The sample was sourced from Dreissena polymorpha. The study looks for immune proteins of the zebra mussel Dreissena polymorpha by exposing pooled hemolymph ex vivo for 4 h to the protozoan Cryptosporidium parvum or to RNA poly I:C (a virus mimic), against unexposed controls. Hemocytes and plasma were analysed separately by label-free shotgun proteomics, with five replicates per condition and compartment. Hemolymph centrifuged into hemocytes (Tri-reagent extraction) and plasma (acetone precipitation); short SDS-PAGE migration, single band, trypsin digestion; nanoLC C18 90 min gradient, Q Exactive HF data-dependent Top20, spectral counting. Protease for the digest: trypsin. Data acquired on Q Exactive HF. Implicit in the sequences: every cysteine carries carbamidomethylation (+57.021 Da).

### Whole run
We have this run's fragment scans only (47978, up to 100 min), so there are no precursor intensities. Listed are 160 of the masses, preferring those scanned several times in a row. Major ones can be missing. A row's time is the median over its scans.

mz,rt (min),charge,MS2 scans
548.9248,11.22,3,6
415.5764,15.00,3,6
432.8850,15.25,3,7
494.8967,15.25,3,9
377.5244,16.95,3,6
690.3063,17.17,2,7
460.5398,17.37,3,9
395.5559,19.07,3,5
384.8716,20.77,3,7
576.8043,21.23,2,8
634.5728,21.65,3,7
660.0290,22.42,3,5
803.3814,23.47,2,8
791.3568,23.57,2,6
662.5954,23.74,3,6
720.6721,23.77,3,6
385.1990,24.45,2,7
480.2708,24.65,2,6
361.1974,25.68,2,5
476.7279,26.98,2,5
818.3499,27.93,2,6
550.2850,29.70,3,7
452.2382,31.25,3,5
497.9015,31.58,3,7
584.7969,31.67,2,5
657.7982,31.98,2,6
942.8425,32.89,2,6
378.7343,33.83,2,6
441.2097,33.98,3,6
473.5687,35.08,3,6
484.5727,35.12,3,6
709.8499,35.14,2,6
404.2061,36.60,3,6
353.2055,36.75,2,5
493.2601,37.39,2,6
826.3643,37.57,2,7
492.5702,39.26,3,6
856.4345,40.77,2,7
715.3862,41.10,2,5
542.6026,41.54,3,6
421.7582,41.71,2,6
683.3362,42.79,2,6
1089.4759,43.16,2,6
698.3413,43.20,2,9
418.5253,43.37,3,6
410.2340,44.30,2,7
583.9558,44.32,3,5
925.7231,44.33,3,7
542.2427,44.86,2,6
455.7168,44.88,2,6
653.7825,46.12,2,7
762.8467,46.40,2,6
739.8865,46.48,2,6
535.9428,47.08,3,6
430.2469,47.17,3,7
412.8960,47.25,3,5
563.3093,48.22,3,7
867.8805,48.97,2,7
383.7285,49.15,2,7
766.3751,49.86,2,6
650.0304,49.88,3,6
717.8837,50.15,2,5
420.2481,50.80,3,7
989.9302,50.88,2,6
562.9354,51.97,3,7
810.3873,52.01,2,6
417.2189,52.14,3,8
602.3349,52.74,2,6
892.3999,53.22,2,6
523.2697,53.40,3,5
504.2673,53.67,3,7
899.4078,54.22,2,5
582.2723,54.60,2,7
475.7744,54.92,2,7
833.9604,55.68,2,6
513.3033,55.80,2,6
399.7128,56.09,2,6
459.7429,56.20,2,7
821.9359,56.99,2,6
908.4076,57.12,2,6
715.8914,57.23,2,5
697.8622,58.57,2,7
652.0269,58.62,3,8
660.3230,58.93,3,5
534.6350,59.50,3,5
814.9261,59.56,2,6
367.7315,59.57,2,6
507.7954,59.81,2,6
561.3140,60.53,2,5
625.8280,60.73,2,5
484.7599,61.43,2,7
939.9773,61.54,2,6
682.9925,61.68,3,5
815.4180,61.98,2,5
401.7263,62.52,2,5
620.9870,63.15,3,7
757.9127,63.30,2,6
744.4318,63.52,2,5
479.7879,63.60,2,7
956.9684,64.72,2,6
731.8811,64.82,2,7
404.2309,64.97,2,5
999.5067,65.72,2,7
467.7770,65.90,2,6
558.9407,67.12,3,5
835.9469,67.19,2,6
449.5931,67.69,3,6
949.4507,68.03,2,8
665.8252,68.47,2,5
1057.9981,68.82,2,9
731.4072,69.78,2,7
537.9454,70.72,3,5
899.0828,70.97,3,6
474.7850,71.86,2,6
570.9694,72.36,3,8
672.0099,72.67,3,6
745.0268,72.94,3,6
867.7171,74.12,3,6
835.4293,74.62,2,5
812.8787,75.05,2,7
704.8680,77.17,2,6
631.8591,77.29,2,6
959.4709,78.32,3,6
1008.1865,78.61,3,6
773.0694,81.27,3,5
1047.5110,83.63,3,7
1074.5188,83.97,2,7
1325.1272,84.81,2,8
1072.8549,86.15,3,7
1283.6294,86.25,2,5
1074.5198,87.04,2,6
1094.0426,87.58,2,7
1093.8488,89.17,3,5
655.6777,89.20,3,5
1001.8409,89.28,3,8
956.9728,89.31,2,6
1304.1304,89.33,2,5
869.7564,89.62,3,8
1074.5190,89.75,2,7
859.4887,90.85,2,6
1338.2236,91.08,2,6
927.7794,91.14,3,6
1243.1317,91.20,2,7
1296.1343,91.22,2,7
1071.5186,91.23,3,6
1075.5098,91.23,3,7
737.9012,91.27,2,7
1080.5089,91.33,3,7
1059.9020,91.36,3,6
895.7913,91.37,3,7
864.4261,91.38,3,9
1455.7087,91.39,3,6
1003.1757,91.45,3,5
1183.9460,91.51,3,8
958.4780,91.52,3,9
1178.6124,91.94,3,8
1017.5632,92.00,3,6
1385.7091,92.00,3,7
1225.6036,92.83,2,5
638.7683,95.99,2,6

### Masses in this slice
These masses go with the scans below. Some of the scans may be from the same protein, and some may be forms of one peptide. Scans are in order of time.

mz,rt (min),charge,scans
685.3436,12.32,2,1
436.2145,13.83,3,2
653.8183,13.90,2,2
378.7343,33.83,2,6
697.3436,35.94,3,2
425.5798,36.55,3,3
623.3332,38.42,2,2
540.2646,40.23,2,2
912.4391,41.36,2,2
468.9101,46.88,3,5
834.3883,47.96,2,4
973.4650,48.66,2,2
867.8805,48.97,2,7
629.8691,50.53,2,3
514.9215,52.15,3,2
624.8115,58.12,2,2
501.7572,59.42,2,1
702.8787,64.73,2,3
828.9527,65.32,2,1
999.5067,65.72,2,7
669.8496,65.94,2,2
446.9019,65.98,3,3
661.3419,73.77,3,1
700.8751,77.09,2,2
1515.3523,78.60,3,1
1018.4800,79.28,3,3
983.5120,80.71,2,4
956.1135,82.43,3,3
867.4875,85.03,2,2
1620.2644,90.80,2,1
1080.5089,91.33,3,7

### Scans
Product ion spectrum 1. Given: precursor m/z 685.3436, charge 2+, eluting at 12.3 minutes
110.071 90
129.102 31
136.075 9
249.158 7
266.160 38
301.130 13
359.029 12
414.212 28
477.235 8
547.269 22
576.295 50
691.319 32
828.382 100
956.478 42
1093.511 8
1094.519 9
Best match: IYHKHDVGNMR (99%)
Assigned peaks: y7 828.382 | imm. H 110.071 | y5 576.295 | y8 956.478 | internal-HK 266.160 | y6 691.319 | b3 414.212 | y9++ 547.269 | internal-YH 301.130 | y9 M+1 1094.519 | imm. Y 136.075 | y9 1093.511 | a2 249.158

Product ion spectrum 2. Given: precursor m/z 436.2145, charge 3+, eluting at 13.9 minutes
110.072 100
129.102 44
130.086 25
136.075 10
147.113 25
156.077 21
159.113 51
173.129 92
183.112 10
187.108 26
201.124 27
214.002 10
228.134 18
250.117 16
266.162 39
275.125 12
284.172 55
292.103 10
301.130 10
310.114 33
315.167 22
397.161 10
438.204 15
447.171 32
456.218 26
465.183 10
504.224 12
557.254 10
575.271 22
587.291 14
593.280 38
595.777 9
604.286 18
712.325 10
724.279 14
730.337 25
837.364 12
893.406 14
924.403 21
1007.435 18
Best match: VSLNYHHGDHK (99%)
Assigned peaks: imm. H 110.072 | internal-SL-CO 173.129 | y2 284.172 | a2 159.113 | y1-H2O 129.102 | y2-H2O 266.162 | y5 593.280 | internal-HGD 310.114 | internal-HHGD 447.171 | internal-SL 201.124 | y4 456.218 | b2 187.108 | y1 147.113 | y6 730.337 | y1-NH3 130.086 | y5-H2O 575.271 | internal-SLN 315.167 | y8 1007.435 | y10++ 604.286 | internal-LN 228.134 | y4-H2O 438.204 | y7 893.406 | y8++ 504.224 | internal-HH 275.125 | imm. Y 136.075 | internal-SL-H2O 183.112 | y6-H2O 712.325 | internal-YH 301.130 | y10-NH3++ 595.777

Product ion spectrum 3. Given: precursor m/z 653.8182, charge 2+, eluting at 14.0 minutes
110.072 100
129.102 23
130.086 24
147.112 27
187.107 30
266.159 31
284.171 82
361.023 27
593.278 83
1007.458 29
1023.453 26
The same neutral mass as scan 2, at another charge and at about the same time. Shared peaks include that scan's b2, y1, y2 and y5.
Best match: VSLNYHHGDHK (99%)
Assigned peaks: imm. H 110.072 | y5 593.278 | y2 284.171 | y2-H2O 266.159 | b2 187.107 | y1 147.112 | b9 1023.453 | y1-NH3 130.086 | y1-H2O 129.102

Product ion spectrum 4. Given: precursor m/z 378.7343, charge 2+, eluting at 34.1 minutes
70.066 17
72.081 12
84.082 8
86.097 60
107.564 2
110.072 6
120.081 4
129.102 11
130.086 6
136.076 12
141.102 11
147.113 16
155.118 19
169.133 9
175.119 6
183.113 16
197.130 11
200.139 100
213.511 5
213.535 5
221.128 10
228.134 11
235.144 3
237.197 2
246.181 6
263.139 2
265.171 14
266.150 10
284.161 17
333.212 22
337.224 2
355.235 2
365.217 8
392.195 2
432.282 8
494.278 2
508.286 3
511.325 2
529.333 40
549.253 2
Best match: NIPVSVK (90%)
Assigned peaks: a2 200.139 | imm. L/I 86.097 | y5 529.333 | y3 333.212 | imm. P 70.066 | internal-PVS 284.161 | y1 147.113 | y5++ 265.171 | imm. V 72.081 | internal-PV 197.130 | b2 228.134 | y1-H2O 129.102 | internal-PVS-H2O 266.150 | internal-PV-CO 169.133 | y4 432.282 | imm. K-NH3 84.082 | y1-NH3 130.086 | y2 246.181 | y5-H2O 511.325

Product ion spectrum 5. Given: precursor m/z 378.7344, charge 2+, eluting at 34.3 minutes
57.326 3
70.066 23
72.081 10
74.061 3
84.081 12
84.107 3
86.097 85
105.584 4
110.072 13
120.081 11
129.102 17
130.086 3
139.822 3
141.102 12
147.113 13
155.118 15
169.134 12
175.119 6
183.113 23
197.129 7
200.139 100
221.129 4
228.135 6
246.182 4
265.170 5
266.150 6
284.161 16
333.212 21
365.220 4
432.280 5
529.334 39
The same precursor as scan 4 and at about the same time. Recurring here: that scan's b2, y1, y2, y3, y4, y5 and y5++.
Best match: NIPVSVK (90%)
Assigned peaks: a2 200.139 | imm. L/I 86.097 | y5 529.334 | imm. P 70.066 | y3 333.212 | y1-H2O 129.102 | internal-PVS 284.161 | y1 147.113 | imm. K-NH3 84.081 | internal-PV-CO 169.134 | imm. V 72.081 | internal-PV 197.129 | internal-PVS-H2O 266.150 | b2 228.135 | y5++ 265.170 | y4 432.280 | y2 246.182 | y1-NH3 130.086

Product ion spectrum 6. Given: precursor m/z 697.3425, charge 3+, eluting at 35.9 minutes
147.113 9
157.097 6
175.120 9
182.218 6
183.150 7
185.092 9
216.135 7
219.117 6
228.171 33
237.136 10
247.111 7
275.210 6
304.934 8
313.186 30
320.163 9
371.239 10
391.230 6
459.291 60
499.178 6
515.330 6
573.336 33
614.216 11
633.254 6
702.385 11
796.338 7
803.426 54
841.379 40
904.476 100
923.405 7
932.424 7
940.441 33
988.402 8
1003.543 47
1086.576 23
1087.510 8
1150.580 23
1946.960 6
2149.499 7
Best match: VKYGYDDVM[+15.9949]VTTENPSKK (99%)
Assigned peaks: y8 904.476 | y4 459.291 | y7 803.426 | y9 1003.543 | b7 841.379 | y5 573.336 | b2 228.171 | b8 940.441 | internal-PSK 313.186 | y10-CH4SO 1086.576 | y10 1150.580 | y6 702.385 | y1 147.113 | internal-PS 185.092 | internal-VM[+15.9949] 247.111 | internal-SK 216.135 | b3 391.230 | internal-PS-CO 157.097 | y2 275.210 | internal-VM[+15.9949]-CO 219.117

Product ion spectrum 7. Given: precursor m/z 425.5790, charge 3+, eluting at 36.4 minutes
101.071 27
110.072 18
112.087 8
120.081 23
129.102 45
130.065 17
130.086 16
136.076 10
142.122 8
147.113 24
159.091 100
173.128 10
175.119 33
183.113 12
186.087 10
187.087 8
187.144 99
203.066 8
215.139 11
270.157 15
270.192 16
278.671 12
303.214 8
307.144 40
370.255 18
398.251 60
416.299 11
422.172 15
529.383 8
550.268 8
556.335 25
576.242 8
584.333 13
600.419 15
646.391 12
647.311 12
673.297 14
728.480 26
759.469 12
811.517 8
Best match: TIANM[+15.9949]GAALIKR (99%)
Assigned peaks: a2 187.144 | y1 175.119 | y7 728.480 | y5 600.419 | b2 215.139 | y3 416.299 | y8-CH4SO 811.517 | y4 529.383 | imm. R-NH3 112.087 | y2 303.214

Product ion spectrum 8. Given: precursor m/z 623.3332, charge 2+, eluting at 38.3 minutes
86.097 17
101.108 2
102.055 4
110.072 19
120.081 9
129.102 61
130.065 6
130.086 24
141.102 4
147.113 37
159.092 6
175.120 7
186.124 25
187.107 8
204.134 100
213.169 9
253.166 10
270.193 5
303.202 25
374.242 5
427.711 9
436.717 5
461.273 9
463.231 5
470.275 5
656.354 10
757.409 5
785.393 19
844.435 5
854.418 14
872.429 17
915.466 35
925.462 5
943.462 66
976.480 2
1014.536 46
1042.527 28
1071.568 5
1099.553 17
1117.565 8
Best match: IREAWESAVGK (99%)
Assigned peaks: y2 204.134 | b8 943.462 | y1-H2O 129.102 | a9 1014.536 | y1 147.113 | a8 915.466 | b9 1042.527 | y3 303.202 | y2-H2O 186.124 | y1-NH3 130.086 | b6 785.393 | imm. L/I 86.097 | b7 872.429 | b10 1099.553 | b7-H2O 854.418 | b2-NH3 253.166 | b5 656.354 | b7-H2O++ 427.711 | y5 461.273 | y2-NH3 187.107 | imm. W 159.092 | y4 374.242 | b4 470.275 | a7 844.435 | b7++ 436.717 | b2 270.193 | b8-H2O 925.462 | b8-H2O++ 463.231 | imm. E 102.055 | imm. K 101.108 | y9 976.480

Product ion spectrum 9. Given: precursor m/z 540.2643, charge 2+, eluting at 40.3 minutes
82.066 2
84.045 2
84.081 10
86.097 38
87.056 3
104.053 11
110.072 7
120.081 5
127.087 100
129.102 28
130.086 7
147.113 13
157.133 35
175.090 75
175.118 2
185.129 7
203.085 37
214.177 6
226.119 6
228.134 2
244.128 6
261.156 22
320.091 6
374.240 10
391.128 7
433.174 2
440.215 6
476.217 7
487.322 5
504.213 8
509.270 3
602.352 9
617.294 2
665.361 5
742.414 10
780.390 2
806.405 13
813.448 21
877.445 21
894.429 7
Best match: AMAGM[+15.9949]DLINK (99%)
Assigned peaks: a2 175.090 | imm. L/I 86.097 | b2 203.085 | y1-H2O 129.102 | y2 261.156 | y8-CH4SO 813.448 | y8 877.445 | y1 147.113 | y7 806.405 | imm. M 104.053 | y3 374.240 | imm. K-NH3 84.081 | y5 602.352 | y1-NH3 130.086 | internal-AGM[+15.9949]D 391.128 | internal-GM[+15.9949]D 320.091 | y2-NH3 244.128 | y4 487.322 | imm. N 87.056 | internal-GM[+15.9949]DL 433.174 | internal-IN 228.134

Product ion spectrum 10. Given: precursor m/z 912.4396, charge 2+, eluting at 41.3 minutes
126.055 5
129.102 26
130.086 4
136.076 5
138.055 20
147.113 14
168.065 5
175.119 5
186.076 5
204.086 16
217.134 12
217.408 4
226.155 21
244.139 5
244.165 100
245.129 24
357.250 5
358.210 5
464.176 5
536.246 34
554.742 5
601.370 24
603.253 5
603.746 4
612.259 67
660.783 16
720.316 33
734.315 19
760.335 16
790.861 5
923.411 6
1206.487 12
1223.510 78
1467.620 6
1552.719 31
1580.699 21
Best match: RYTDSHYGQDPFIPK (99%)
Assigned peaks: y2 244.165 | b10 1223.510 | b10++ 612.259 | b4 536.246 | a13 1552.719 | y1-H2O 129.102 | internal-PF 245.129 | y5 601.370 | y2-H2O 226.155 | b13 1580.699 | b12++ 734.315 | b11++ 660.783 | b6 760.335 | y1 147.113 | internal-PF-CO 217.134 | b10-NH3 1206.487 | b7 923.411 | b12 1467.620 | b13++ 790.861 | b10-H2O++ 603.253 | y3 357.250 | imm. Y 136.076 | internal-YGQD 464.176 | internal-PFI 358.210 | b9++ 554.742 | b10-NH3++ 603.746 | y1-NH3 130.086

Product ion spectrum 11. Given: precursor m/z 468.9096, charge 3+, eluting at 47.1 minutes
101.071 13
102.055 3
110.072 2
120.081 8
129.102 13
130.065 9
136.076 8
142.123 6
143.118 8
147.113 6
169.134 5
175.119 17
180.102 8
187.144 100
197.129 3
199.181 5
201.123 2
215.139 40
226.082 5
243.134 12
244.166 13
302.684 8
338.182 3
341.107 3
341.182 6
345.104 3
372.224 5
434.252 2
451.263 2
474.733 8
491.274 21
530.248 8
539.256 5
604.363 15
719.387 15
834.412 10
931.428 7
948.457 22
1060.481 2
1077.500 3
Best match: TLLENDDLGMKR (99%)
Assigned peaks: a2 187.144 | b2 215.139 | y8 948.457 | y4 491.274 | y1 175.119 | y5 604.363 | y6 719.387 | internal-LE 243.134 | y7 834.412 | y5++ 302.684 | y8++ 474.733 | y9-H2O++ 530.248 | y8-NH3 931.428 | y9++ 539.256 | imm. E 102.055 | y9 1077.500 | b2-H2O 197.129 | internal-NDD 345.104 | y9-NH3 1060.481 | y3 434.252

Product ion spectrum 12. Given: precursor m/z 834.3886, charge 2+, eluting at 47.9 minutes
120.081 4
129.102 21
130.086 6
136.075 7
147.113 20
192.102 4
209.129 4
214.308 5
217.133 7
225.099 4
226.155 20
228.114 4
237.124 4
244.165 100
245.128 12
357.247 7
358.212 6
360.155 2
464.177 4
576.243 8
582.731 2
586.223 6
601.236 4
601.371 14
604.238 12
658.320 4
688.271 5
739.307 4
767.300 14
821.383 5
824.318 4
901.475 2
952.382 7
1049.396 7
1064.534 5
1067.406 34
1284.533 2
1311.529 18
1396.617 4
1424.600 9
Against scan 10, this peptide measures about 156.10 Da lighter. Recurring here: that scan's y1, y2, y3 and y5. Shifted by that mass, divided by the ion's charge: scan 10's b6 to 604.238 (b5 here), b7 to 767.300 (b6 here), b10 to 1067.406 (b9 here), b11++ to 582.731 (b10++ here), b12 to 1311.529 (b11 here).
Best match: YTDSHYGQDPFIPK (99%)
Assigned peaks: y2 244.165 | b9 1067.406 | y1-H2O 129.102 | y2-H2O 226.155 | y1 147.113 | b11 1311.529 | y5 601.371 | b6 767.300 | b5 604.238 | internal-PF 245.128 | b12 1424.600 | a5 576.243 | b9-H2O 1049.396 | internal-PF-CO 217.133 | imm. Y 136.075 | y3 357.247 | b8 952.382 | b5-H2O 586.223 | y1-NH3 130.086 | internal-PFI 358.212 | y9 1064.534 | imm. F 120.081 | a12 1396.617 | a6 739.307 | a2 237.124 | internal-SH 225.099 | b7 824.318 | internal-YGQD 464.177 | b10++ 582.731 | internal-DPF 360.155 | y8 901.475

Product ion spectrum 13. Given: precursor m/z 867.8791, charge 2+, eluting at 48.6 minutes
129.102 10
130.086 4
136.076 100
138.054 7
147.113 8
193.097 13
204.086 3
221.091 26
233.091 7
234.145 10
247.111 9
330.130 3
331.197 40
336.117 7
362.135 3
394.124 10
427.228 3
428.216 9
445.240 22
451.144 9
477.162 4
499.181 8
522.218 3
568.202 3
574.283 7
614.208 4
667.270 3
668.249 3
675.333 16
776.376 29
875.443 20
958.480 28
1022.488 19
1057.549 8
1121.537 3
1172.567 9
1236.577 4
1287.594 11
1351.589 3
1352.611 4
Best match: YGYDDVM[+15.9949]VTTENPSK (99%)
Assigned peaks: imm. Y 136.076 | y3 331.197 | y7 776.376 | y9-CH4SO 958.480 | b2 221.091 | y4 445.240 | y8 875.443 | y9 1022.488 | y6 675.333 | a2 193.097 | y2 234.145 | y1-H2O 129.102 | internal-YDD 394.124 | y4-NH3 428.216 | internal-GYDD 451.144 | internal-VM[+15.9949] 247.111 | y10-CH4SO 1057.549 | y1 147.113 | b4 499.181 | internal-GYD 336.117 | y5 574.283 | internal-DDVM[+15.9949] 477.162 | y11 1236.577 | b5 614.208 | y1-NH3 130.086 | y10 1121.537 | y4-H2O 427.228 | internal-DDV 330.130 | internal-DVM[+15.9949] 362.135 | y12 1351.589

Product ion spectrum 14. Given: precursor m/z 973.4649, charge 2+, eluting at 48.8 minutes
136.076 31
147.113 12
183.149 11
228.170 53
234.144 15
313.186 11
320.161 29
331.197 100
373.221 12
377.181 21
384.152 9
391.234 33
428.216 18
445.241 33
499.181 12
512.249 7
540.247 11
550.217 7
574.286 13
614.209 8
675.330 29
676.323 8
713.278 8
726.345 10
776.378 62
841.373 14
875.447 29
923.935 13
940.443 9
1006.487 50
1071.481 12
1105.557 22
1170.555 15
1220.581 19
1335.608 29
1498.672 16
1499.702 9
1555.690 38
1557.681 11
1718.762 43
Relative to scan 6, this peptide measures about 144.09 Da lighter. Shared peaks include that scan's b2, b3, b7, b8 and y1. Moved by the same mass: scan 6's y10 to 1006.487 (y9 here).
Best match: VKYGYDDVMVTTENPSK (99%)
Assigned peaks: y3 331.197 | y7 776.378 | b2 228.170 | y9 1006.487 | y15 1718.762 | y14 1555.690 | b3 391.234 | y4 445.241 | imm. Y 136.076 | y8 875.447 | y6 675.330 | y12 1335.608 | y10 1105.557 | y11 1220.581 | y4-NH3 428.216 | y13 1498.672 | y2 234.144 | b10 1170.555 | b7 841.373 | y16++ 923.935 | y5 574.286 | y1 147.113 | b3-H2O 373.221 | internal-YGYD 499.181 | b9 1071.481 | y3-H2O 313.186 | b6 726.345 | b8 940.443 | internal-KYGY 512.249

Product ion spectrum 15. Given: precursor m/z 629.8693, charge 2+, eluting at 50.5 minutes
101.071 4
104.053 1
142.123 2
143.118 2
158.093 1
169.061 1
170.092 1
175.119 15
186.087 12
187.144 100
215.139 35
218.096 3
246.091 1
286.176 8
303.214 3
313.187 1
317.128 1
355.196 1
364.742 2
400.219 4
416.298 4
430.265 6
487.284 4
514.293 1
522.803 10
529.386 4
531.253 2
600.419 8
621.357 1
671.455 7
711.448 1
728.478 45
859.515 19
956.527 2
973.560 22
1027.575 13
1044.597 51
Compared with scan 7, this peptide measures about 15.99 Da lighter. Recurring here: scan 7's b2, y1, y2, y3, y4, y5 and y7.
Best match: TIANMGAALIKR (99%)
Assigned peaks: a2 187.144 | y10 1044.597 | y7 728.478 | b2 215.139 | y9 973.560 | y8 859.515 | y1 175.119 | y10-NH3 1027.575 | internal-AN 186.087 | y10++ 522.803 | y5 600.419 | b3 286.176 | y6 671.455 | y8++ 430.265 | y4 529.386 | y9++ 487.284 | b4 400.219 | y3 416.298 | y2 303.214 | internal-NM-CO 218.096 | y7++ 364.742 | b10 956.527 | internal-ANM 317.128 | parent-NH3++ 621.357 | y1-NH3 158.093 | y7-NH3 711.448 | internal-NM 246.091 | y10-NH3++ 514.293 | internal-GAAL 313.187 | imm. M 104.053

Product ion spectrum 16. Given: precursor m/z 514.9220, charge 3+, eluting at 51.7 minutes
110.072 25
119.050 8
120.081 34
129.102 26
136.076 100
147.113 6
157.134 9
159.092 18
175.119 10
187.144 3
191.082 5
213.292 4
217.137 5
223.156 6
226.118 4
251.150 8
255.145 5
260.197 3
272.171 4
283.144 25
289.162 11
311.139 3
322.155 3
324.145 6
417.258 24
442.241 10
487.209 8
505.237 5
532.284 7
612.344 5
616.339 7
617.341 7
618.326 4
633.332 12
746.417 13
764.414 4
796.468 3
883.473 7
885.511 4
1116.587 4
Best match: YFYWHLTN[+0.9840]NRK (98%)
Assigned peaks: imm. Y 136.076 | imm. F 120.081 | y1-H2O 129.102 | imm. H 110.072 | a2 283.144 | y3 417.258 | imm. W 159.092 | y6 746.417 | y5 633.332 | y7++ 442.241 | internal-HL 251.150 | internal-YWH 487.209 | y7 883.473 | y4 532.284 | internal-HL-CO 223.156 | internal-WH 324.145 | y1 147.113 | b2 311.139

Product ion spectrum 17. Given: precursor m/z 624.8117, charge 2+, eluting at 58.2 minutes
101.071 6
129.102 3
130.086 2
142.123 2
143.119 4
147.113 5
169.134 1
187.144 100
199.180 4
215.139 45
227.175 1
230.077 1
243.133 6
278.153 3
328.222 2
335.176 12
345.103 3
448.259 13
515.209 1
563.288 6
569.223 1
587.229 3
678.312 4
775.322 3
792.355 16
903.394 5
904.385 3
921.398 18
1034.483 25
Compared with scan 11, the neutral mass is about 156.10 Da lighter. Shared peaks include that scan's b2. Shifted by that mass: that scan's y3 to 278.153 (y2 here), y4 to 335.176 (y3 here), y5 to 448.259 (y4 here), y6 to 563.288 (y5 here), y7 to 678.312 (y6 here).
Best match: TLLENDDLGMK (99%)
Assigned peaks: a2 187.144 | b2 215.139 | y9 1034.483 | y8 921.398 | y7 792.355 | y4 448.259 | y3 335.176 | internal-LE 243.133 | y5 563.288 | y1 147.113 | y8-H2O 903.394 | y6 678.312 | internal-LL-CO 199.180 | y1-H2O 129.102 | y2 278.153 | internal-NDD 345.103 | y7-NH3 775.322 | b3 328.222 | y1-NH3 130.086 | internal-ND 230.077 | internal-LL 227.175

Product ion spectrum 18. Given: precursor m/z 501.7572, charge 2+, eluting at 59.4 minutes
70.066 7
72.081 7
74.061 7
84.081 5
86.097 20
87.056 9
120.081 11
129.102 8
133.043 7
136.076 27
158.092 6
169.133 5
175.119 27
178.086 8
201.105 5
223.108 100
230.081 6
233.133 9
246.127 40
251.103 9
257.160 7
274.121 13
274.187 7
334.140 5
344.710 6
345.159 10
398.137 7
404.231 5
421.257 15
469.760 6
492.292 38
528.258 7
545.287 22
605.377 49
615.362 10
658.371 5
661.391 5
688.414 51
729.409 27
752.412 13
Best match: SYM[+15.9949]LAFVR (99%)
Assigned peaks: a2 223.108 | y6-CH4SO 688.414 | y5 605.377 | y4 492.292 | y1 175.119 | imm. Y 136.076 | imm. L/I 86.097 | y3 421.257 | y6 752.412 | imm. F 120.081 | b2 251.103 | b3 398.137 | y2 274.187 | imm. V 72.081 | y2-NH3 257.160 | y1-NH3 158.092 | parent-CH4SO++ 469.760 | y3-NH3 404.231 | b3-CH4SO 334.140

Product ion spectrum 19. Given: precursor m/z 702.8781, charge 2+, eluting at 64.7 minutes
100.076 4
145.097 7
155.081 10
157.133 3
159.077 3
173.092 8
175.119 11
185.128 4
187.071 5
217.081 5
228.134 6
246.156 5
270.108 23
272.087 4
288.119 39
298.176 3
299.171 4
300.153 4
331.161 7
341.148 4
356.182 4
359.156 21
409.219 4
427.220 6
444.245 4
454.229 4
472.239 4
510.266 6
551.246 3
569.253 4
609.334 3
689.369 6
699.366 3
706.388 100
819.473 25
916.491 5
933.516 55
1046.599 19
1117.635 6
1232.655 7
Best match: ATDALNLPVTYAR (99%)
Assigned peaks: y6 706.388 | y8 933.516 | b3 288.119 | y7 819.473 | b3-H2O 270.108 | b4 359.156 | y9 1046.599 | y1 175.119 | b2-H2O 155.081 | b2 173.092 | a2 145.097 | y11 1232.655 | a4 331.161 | y4 510.266 | y10 1117.635 | internal-LN 228.134 | internal-DA 187.071 | y2 246.156 | internal-TD 217.081 | y8-NH3 916.491 | internal-DAL 300.153 | b4-H2O 341.148 | a5 444.245 | b5 472.239 | b6-NH3 569.253 | internal-AL 185.128 | internal-ALN 299.171 | y3 409.219 | b5-H2O 454.229 | internal-PVT 298.176 | internal-AL-CO 157.133 | b7 699.366 | y5 609.334 | internal-DA-CO 159.077

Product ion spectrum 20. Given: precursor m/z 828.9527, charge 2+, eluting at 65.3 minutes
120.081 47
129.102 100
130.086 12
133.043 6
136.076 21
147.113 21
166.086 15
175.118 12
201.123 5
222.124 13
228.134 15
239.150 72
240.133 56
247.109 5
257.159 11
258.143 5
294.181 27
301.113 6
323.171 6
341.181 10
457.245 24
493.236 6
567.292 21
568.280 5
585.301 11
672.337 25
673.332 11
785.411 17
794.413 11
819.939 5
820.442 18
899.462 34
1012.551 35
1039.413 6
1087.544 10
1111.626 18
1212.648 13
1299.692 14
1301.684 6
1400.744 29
Best match: QKTSTVINLSQYFK (99%)
Assigned peaks: y1-H2O 129.102 | b2-H2O 239.150 | b2-NH3 240.133 | imm. F 120.081 | y8 1012.551 | y7 899.462 | y12 1400.744 | y2 294.181 | y5 672.337 | y3 457.245 | imm. Y 136.076 | y4-H2O 567.292 | y1 147.113 | parent-NH3++ 820.442 | y9 1111.626 | y6 785.411 | internal-IN 228.134 | y11 1299.692 | y10 1212.648 | y1-NH3 130.086 | b2 257.159 | y4 585.301 | b3-NH3 341.181 | y4-NH3 568.280 | internal-TV 201.123 | parent-H2O++ 819.939

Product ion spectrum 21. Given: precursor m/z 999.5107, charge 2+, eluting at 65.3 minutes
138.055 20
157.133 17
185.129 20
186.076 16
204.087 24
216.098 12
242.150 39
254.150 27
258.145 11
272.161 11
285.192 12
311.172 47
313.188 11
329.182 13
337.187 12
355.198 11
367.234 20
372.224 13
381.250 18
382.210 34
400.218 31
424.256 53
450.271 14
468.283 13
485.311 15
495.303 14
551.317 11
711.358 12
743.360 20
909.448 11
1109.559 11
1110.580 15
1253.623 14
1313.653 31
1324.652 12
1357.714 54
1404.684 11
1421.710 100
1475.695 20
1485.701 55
Best match: ALGASLPAGSSLM[+15.9949]QM[+15.9949]YLQK (90%)
Assigned peaks: y13-CH4SO 1421.710 | y13 1485.701 | b3 242.150 | b5-H2O 382.210 | b5 400.218 | internal-ASL-H2O 254.150 | y13++ 743.360 | b2 185.129 | a2 157.133 | y11-CH4SO 1253.623 | internal-LGAS 329.182 | a5 372.224 | internal-GAS 216.098 | y13-CH4SO++ 711.358 | y12-CH4SO 1324.652 | a4 285.192 | b4 313.188 | y2-NH3 258.145 | internal-ASL 272.161 | y7-CH4SO 909.448 | y4 551.317

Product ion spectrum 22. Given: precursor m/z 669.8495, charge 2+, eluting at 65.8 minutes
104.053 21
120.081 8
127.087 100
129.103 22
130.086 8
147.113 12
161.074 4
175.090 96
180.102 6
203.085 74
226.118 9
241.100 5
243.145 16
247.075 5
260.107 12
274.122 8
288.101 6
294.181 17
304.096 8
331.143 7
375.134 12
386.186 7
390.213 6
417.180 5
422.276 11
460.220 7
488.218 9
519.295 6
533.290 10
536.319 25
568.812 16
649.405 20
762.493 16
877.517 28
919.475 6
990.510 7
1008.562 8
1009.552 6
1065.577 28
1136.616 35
Against scan 9, this peptide measures about 259.17 Da heavier. Shared peaks include that scan's b2 and y1. Moved by the same mass: that scan's y7 to 1065.577 (y9 here), y8 to 1136.616 (y10 here).
Best match: AMAGMDLINKFK (99%)
Assigned peaks: a2 175.090 | b2 203.085 | y10 1136.616 | y7 877.517 | y9 1065.577 | y4 536.319 | y1-H2O 129.103 | imm. M 104.053 | y5 649.405 | y2 294.181 | y10++ 568.812 | y6 762.493 | internal-NK 243.145 | internal-AGMD 375.134 | internal-MAG 260.107 | y1 147.113 | y3 422.276 | y9++ 533.290 | internal-GMD 304.096 | y1-NH3 130.086 | y8 1008.562 | b3 274.122 | imm. F 120.081 | b4 331.143 | y4-NH3 519.295 | internal-NKF 390.213 | internal-MD 247.075 | internal-GMDL 417.180

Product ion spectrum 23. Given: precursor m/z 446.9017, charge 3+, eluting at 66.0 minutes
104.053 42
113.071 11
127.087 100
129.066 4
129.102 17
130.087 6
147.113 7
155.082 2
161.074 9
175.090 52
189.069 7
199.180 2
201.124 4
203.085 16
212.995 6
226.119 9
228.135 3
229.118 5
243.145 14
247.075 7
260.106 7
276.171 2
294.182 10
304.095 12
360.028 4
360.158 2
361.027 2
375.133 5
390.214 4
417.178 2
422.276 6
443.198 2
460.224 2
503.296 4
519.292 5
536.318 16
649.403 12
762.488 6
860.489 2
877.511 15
Same neutral mass as scan 22, in a different charge state and at about the same time. The peaks in common include scan 22's b2, y1, y2, y3, y4, y5, y6 and y7.
Best match: AMAGMDLINKFK (99%)
Assigned peaks: a2 175.090 | imm. M 104.053 | y1-H2O 129.102 | b2 203.085 | y4 536.318 | y7 877.511 | internal-NK 243.145 | internal-GMD 304.095 | y5 649.403 | y2 294.182 | internal-GM-CO 161.074 | internal-MAG 260.106 | y1 147.113 | internal-GM 189.069 | internal-MD 247.075 | y6 762.488 | y1-NH3 130.087 | y3 422.276 | internal-AGMD 375.133 | y4-NH3 519.292 | internal-DL 229.118 | internal-DL-CO 201.124 | internal-INKF 503.296 | internal-AG 129.066 | internal-NKF 390.214 | internal-IN 228.135 | y7-NH3 860.489 | internal-MDL 360.158 | internal-GMDL 417.178 | y2-H2O 276.171

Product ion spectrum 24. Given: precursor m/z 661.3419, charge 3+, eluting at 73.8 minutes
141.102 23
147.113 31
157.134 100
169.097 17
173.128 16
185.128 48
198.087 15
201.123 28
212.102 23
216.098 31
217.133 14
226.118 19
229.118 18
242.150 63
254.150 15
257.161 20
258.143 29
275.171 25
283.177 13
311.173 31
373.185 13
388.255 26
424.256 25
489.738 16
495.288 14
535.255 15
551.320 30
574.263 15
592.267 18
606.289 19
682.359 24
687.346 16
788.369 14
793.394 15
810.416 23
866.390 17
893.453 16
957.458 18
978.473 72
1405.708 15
Compared with scan 21, the neutral mass is about 16.00 Da lighter. Shared peaks include scan 21's b2, b3 and y4.
Best match: ALGASLPAGSSLM[+15.9949]QMYLQK (99%)
Assigned peaks: a2 157.134 | b3 242.150 | b2 185.128 | internal-GAS 216.098 | y1 147.113 | y4 551.320 | y2-NH3 258.143 | internal-SL 201.123 | y3 388.255 | y2 275.171 | y5 682.359 | internal-PA-CO 141.102 | y6 810.416 | y2-H2O 257.161 | internal-PAG 226.118 | y7 957.458 | internal-PA 169.097 | internal-SL-CO 173.128 | y7-CH4SO 893.453 | internal-GAS-H2O 198.087 | y13-CH4SO 1405.708 | y6-NH3 793.394 | b6-H2O 495.288

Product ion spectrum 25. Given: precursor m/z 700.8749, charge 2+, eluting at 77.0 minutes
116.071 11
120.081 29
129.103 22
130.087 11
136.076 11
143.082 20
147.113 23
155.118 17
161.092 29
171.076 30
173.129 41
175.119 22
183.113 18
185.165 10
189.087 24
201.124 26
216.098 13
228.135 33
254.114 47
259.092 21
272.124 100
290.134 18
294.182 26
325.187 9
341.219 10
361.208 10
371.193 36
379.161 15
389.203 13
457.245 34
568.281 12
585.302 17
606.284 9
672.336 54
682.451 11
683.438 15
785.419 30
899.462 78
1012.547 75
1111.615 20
Relative to scan 20, this peptide measures about 256.16 Da lighter. Recurring here: that scan's y2, y3, y4, y5, y6, y7, y8 and y9.
Best match: TSTVINLSQYFK (99%)
Assigned peaks: b3-H2O 272.124 | y7 899.462 | y8 1012.547 | y5 672.336 | internal-TV-CO 173.129 | b4-H2O 371.193 | y3 457.245 | internal-IN 228.135 | b2-H2O 171.076 | y6 785.419 | a2 161.092 | imm. F 120.081 | y2 294.182 | internal-TV 201.124 | b2 189.087 | y1 147.113 | y1-H2O 129.103 | y9 1111.615 | b3 290.134 | internal-TV-H2O 183.113 | y4 585.302 | internal-SQY 379.161 | internal-SQ 216.098 | b4 389.203 | y4-NH3 568.281 | y1-NH3 130.087 | imm. Y 136.076 | internal-INL 341.219 | a4 361.208

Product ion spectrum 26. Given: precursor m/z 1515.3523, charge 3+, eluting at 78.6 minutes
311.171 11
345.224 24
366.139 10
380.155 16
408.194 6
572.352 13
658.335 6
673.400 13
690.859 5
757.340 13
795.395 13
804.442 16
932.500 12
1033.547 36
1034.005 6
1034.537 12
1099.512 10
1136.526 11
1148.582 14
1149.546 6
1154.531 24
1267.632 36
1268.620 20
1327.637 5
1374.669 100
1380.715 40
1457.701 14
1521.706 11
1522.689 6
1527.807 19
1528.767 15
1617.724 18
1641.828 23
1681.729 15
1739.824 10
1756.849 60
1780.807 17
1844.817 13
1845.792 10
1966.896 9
Best match: MYLLHHSGSQILFNDPNVETTDWYCM[+15.9949]PEDTQMTNIIGR via the M+1 peak (80%); MYLLHHSGSQILFNDPN[+0.9840]VETTDWYCM[+15.9949]PEDTQMTNIIGR (20%)
Assigned peaks (best match): y12 1374.669 | b15 1756.849 | b12 1380.715 | y9 1033.547 | b11 1267.632 | b10 1154.531 | y3 345.224 | b14 1641.828 | b13 1527.807 | y15-CH4SO 1780.807 | y7 804.442 | y14 1681.729 | y13-CH4SO 1457.701 | y10 1148.582 | y5 572.352 | b6 795.395 | y6 673.400 | y15 1844.817 | y8 932.500 | y13 1521.706 | internal-PNV 311.171 | b10-H2O 1136.526 | b15-NH3 1739.824 | b5 658.335 | b3 408.194 | b18++ 1034.005 | b12++ 690.859

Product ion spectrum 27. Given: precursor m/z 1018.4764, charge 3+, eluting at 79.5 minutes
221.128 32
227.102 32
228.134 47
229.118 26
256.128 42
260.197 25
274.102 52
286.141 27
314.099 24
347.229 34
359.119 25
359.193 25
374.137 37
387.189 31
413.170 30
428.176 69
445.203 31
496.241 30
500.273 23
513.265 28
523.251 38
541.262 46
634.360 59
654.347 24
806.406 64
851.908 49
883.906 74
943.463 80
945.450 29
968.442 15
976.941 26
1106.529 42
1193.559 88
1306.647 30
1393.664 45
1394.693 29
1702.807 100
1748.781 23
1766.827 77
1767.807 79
Best match: [+43.0058]-KTGDLIVDSEWPEM[+15.9949]SLSYHGDWTSLK (30%); K[+43.0058]TGDLIVDSEWPEM[+15.9949]SLSYHGDWTSLK (10%); none of these (60%)
Assigned peaks (best match): y15-CH4SO 1702.807 | y10 1193.559 | y8 943.463 | y15++ 883.906 | b4-NH3 428.176 | y7 806.406 | y5 634.360 | internal-TGD 274.102 | y15-CH4SO++ 851.908 | b5-NH3 541.262 | y12 1393.664 | b2-NH3 256.128 | y9 1106.529 | internal-PEM[+15.9949] 374.137 | y3 347.229 | internal-PE 227.102 | b4 445.203 | internal-TGDL 387.189 | y11 1306.647 | internal-GDL 286.141 | y16++ 976.941 | internal-DL 229.118 | y2 260.197 | b6-NH3 654.347 | y15-H2O 1748.781 | y16-NH3++ 968.442

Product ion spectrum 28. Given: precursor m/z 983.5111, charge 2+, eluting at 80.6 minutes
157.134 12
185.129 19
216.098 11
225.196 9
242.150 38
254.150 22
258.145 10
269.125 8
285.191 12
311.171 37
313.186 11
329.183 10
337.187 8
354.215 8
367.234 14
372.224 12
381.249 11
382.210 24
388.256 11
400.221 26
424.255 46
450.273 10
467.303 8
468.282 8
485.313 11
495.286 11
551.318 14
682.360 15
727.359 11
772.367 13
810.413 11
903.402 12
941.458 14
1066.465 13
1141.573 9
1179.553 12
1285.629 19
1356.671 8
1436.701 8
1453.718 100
Compared with scan 24, this peptide measures about 16.00 Da lighter. Shared peaks include scan 24's b2, b3, y3, y4, y5 and y6. Shifted by that mass: scan 24's y7 to 941.458.
Best match: ALGASLPAGSSLMQMYLQK (99%)
Assigned peaks: y13 1453.718 | b3 242.150 | b5 400.221 | b5-H2O 382.210 | b2 185.129 | y11 1285.629 | y5 682.360 | y7 941.458 | y4 551.318 | a2 157.134 | a5 372.224 | a4 285.191 | internal-GAS 216.098 | b4 313.186 | y6 810.413 | y3 388.256 | y13++ 727.359 | y2-NH3 258.145 | internal-LGAS 329.183 | y9 1141.573 | y13-NH3 1436.701 | y12 1356.671

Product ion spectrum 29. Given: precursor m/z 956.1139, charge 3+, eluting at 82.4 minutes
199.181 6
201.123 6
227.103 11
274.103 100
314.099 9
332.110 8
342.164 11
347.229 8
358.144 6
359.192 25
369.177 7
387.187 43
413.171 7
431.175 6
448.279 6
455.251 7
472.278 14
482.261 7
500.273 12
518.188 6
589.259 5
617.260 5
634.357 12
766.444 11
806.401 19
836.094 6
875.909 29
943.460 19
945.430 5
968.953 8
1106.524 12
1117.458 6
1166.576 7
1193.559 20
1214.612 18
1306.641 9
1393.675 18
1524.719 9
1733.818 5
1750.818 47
Best match: TGDLIVDSEWPEMSLSYHGDWTSLK (99%)
Assigned peaks: b3 274.103 | y15 1750.818 | b4 387.187 | y15++ 875.909 | a4 359.192 | y10 1193.559 | y8 943.460 | y7 806.401 | y12 1393.675 | a5 472.278 | b5 500.273 | y5 634.357 | y9 1106.524 | internal-PE 227.103 | y11 1306.641 | y13 1524.719 | internal-DSE-H2O 314.099 | y16++ 968.953 | internal-DSE 332.110 | y3 347.229 | b5-H2O 482.261 | b4-H2O 369.177 | internal-PEM 358.144 | y4 448.279 | internal-SL 201.123 | internal-DSEW 518.188 | internal-VDSE 431.175

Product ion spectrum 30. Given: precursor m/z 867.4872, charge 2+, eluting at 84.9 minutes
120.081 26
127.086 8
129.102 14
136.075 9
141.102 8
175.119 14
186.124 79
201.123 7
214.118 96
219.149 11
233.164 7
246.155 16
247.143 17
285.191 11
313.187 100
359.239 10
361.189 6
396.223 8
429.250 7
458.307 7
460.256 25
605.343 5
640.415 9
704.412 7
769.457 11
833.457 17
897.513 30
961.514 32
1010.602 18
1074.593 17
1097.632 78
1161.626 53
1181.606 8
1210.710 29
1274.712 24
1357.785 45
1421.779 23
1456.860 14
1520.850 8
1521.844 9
Best match: NVVFISIQEVM[+15.9949]VLAR (99%)
Assigned peaks: b3 313.187 | b2 214.118 | a2 186.124 | y10-CH4SO 1097.632 | y10 1161.626 | y12-CH4SO 1357.785 | y8 961.514 | y8-CH4SO 897.513 | y11-CH4SO 1210.710 | imm. F 120.081 | b4 460.256 | y11 1274.712 | y12 1421.779 | y9-CH4SO 1010.602 | y7 833.457 | y9 1074.593 | internal-VF 247.143 | y2 246.155 | y1 175.119 | y13-CH4SO 1456.860 | a3 285.191 | y7-CH4SO 769.457 | internal-VF-CO 219.149 | y3 359.239 | y6-CH4SO 640.415 | y13 M+1 1521.844 | y13 1520.850 | internal-IS 201.123 | y4 458.307 | y6 704.412 | y5 605.343

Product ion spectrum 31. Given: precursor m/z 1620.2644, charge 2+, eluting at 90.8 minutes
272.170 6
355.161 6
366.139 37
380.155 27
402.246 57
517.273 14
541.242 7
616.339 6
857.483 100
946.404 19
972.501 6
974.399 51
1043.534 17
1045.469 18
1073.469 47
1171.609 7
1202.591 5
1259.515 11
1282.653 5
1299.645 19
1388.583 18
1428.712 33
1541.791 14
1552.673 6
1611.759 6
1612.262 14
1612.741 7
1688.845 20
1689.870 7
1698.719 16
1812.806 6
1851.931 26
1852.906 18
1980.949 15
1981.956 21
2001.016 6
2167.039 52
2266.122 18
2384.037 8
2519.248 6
Best match: DGVTWYDHVWEYFIEQQADGALVDNLR (99%)
Assigned peaks: y8 857.483 | y3 402.246 | y18 2167.039 | b8 974.399 | b9 1073.469 | y13 1428.712 | y16 1851.931 | y17 M+1 1981.956 | y15 1688.845 | a8 946.404 | y12 1299.645 | y19 2266.122 | b11 1388.583 | a9 1045.469 | y10 1043.534 | b13 1698.719 | y17 1980.949 | parent-NH3++ M+1 1612.262 | y4 517.273 | y14 1541.791 | y11 1171.609 | b5-H2O 541.242 | y9 972.501 | y5 616.339 | parent-NH3++ 1611.759 | b4-H2O 355.161 | y12-NH3 1282.653

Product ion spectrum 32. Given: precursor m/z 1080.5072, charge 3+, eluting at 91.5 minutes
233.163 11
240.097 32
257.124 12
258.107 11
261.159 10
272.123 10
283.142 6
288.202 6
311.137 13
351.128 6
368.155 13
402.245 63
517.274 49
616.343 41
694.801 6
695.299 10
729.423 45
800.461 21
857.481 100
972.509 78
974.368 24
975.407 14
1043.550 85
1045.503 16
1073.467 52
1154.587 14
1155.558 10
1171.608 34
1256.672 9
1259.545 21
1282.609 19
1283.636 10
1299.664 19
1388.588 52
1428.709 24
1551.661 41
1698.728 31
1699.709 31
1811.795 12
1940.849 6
The same neutral mass as scan 31, at another charge. Shared peaks include scan 31's y4, y5, y8, y9, y10, y11, y12 and y13.
Best match: DGVTWYDHVWEYFIEQQADGALVDNLR (99%)
Assigned peaks: y8 857.481 | y10 1043.550 | y9 972.509 | y3 402.245 | b11 1388.588 | b9 1073.467 | y4 517.274 | y6 729.423 | b12 1551.661 | y5 616.343 | y11 1171.608 | internal-EQ-H2O 240.097 | b13 1698.728 | y13 1428.709 | y7 800.461 | b10 1259.545 | y12 1299.664 | y11-NH3 1154.587 | internal-YF 311.137 | b14 1811.795 | internal-QQ 257.124 | internal-EQ 258.107 | internal-FI-CO 233.163 | b11++ M+1 695.299 | b3 272.123 | internal-FI 261.159 | b15 1940.849 | internal-YF-CO 283.142 | b11++ 694.801 | y2 288.202

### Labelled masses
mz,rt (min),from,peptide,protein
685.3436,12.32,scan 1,IYHKHDVGNMR,Vitellogenin domain-containing protein (A0A9D4BFA6)
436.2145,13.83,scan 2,VSLNYHHGDHK,Vitellogenin domain-containing protein (A0A9D4BFA6)
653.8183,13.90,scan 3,VSLNYHHGDHK,Vitellogenin domain-containing protein (A0A9D4BFA6)
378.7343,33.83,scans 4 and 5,NIPVSVK,Vitellogenin domain-containing protein (A0A9D4BFA6)
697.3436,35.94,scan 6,VKYGYDDVM[+15.9949]VTTENPSKK,Vitellogenin domain-containing protein (A0A9D4BFA6)
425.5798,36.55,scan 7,TIANM[+15.9949]GAALIKR,Vitellogenin domain-containing protein (A0A9D4BFA6)
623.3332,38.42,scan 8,IREAWESAVGK,Vitellogenin domain-containing protein (A0A9D4BFA6)
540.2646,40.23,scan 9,AMAGM[+15.9949]DLINK,Vitellogenin domain-containing protein (A0A9D4BFA6)
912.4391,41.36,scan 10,RYTDSHYGQDPFIPK,Vitellogenin domain-containing protein (A0A9D4BFA6)
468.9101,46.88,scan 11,TLLENDDLGMKR,Vitellogenin domain-containing protein (A0A9D4BFA6)
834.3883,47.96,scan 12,YTDSHYGQDPFIPK,Vitellogenin domain-containing protein (A0A9D4BFA6)
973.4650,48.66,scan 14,VKYGYDDVMVTTENPSK,Vitellogenin domain-containing protein (A0A9D4BFA6)
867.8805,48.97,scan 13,YGYDDVM[+15.9949]VTTENPSK,Vitellogenin domain-containing protein (A0A9D4BFA6)
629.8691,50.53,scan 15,TIANMGAALIKR,Vitellogenin domain-containing protein (A0A9D4BFA6)
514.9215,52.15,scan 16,YFYWHLTN[+0.9840]NRK,Vitellogenin domain-containing protein (A0A9D4BFA6)
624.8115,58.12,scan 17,TLLENDDLGMK,Vitellogenin domain-containing protein (A0A9D4BFA6)
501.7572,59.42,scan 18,SYM[+15.9949]LAFVR,Vitellogenin domain-containing protein (A0A9D4BFA6)
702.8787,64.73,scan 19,ATDALNLPVTYAR,Vitellogenin domain-containing protein (A0A9D4BFA6)
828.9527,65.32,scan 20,QKTSTVINLSQYFK,Vitellogenin domain-containing protein (A0A9D4BFA6)
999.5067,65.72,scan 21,ALGASLPAGSSLM[+15.9949]QM[+15.9949]YLQK,Vitellogenin domain-containing protein (A0A9D4BFA6)
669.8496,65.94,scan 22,AMAGMDLINKFK,Vitellogenin domain-containing protein (A0A9D4BFA6)
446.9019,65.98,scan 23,AMAGMDLINKFK,Vitellogenin domain-containing protein (A0A9D4BFA6)
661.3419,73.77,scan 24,ALGASLPAGSSLM[+15.9949]QMYLQK,Vitellogenin domain-containing protein (A0A9D4BFA6)
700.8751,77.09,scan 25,TSTVINLSQYFK,Vitellogenin domain-containing protein (A0A9D4BFA6)
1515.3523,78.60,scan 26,MYLLHHSGSQILFNDPNVETTDWYCM[+15.9949]PEDTQMTNIIGR via the M+1 peak (uncertain),Vitellogenin domain-containing protein (A0A9D4BFA6)
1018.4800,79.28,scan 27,[+43.0058]-KTGDLIVDSEWPEM[+15.9949]SLSYHGDWTSLK (only a guess),"Vitellogenin domain-containing protein (A0A9D4BFA6), if the peptide is right"
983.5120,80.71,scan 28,ALGASLPAGSSLMQMYLQK,Vitellogenin domain-containing protein (A0A9D4BFA6)
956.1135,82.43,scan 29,TGDLIVDSEWPEMSLSYHGDWTSLK,Vitellogenin domain-containing protein (A0A9D4BFA6)
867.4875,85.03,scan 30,NVVFISIQEVM[+15.9949]VLAR,Vitellogenin domain-containing protein (A0A9D4BFA6)
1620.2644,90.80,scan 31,DGVTWYDHVWEYFIEQQADGALVDNLR,Vitellogenin domain-containing protein (A0A9D4BFA6)
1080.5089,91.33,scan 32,DGVTWYDHVWEYFIEQQADGALVDNLR,Vitellogenin domain-containing protein (A0A9D4BFA6)

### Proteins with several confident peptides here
- Scans 1, 2, 3, 4, 5, 6, 7, 8, 9, 10, 11, 12, 13, 14, 15, 16, 17, 18, 19, 20, 21, 22, 23, 24, 25, 26, 28, 29, 30, 31 and 32: 24 peptides of Vitellogenin domain-containing protein (DPMN_192633, A0A9D4BFA6). These scans cover residues 517-542, 551-557, 632-689, 718-728, 819-864, 961-978, 1005-1042, 1078-1104, 1117-1152 and 1179-1189 of its 1555 residues. Scan 27 may belong here too.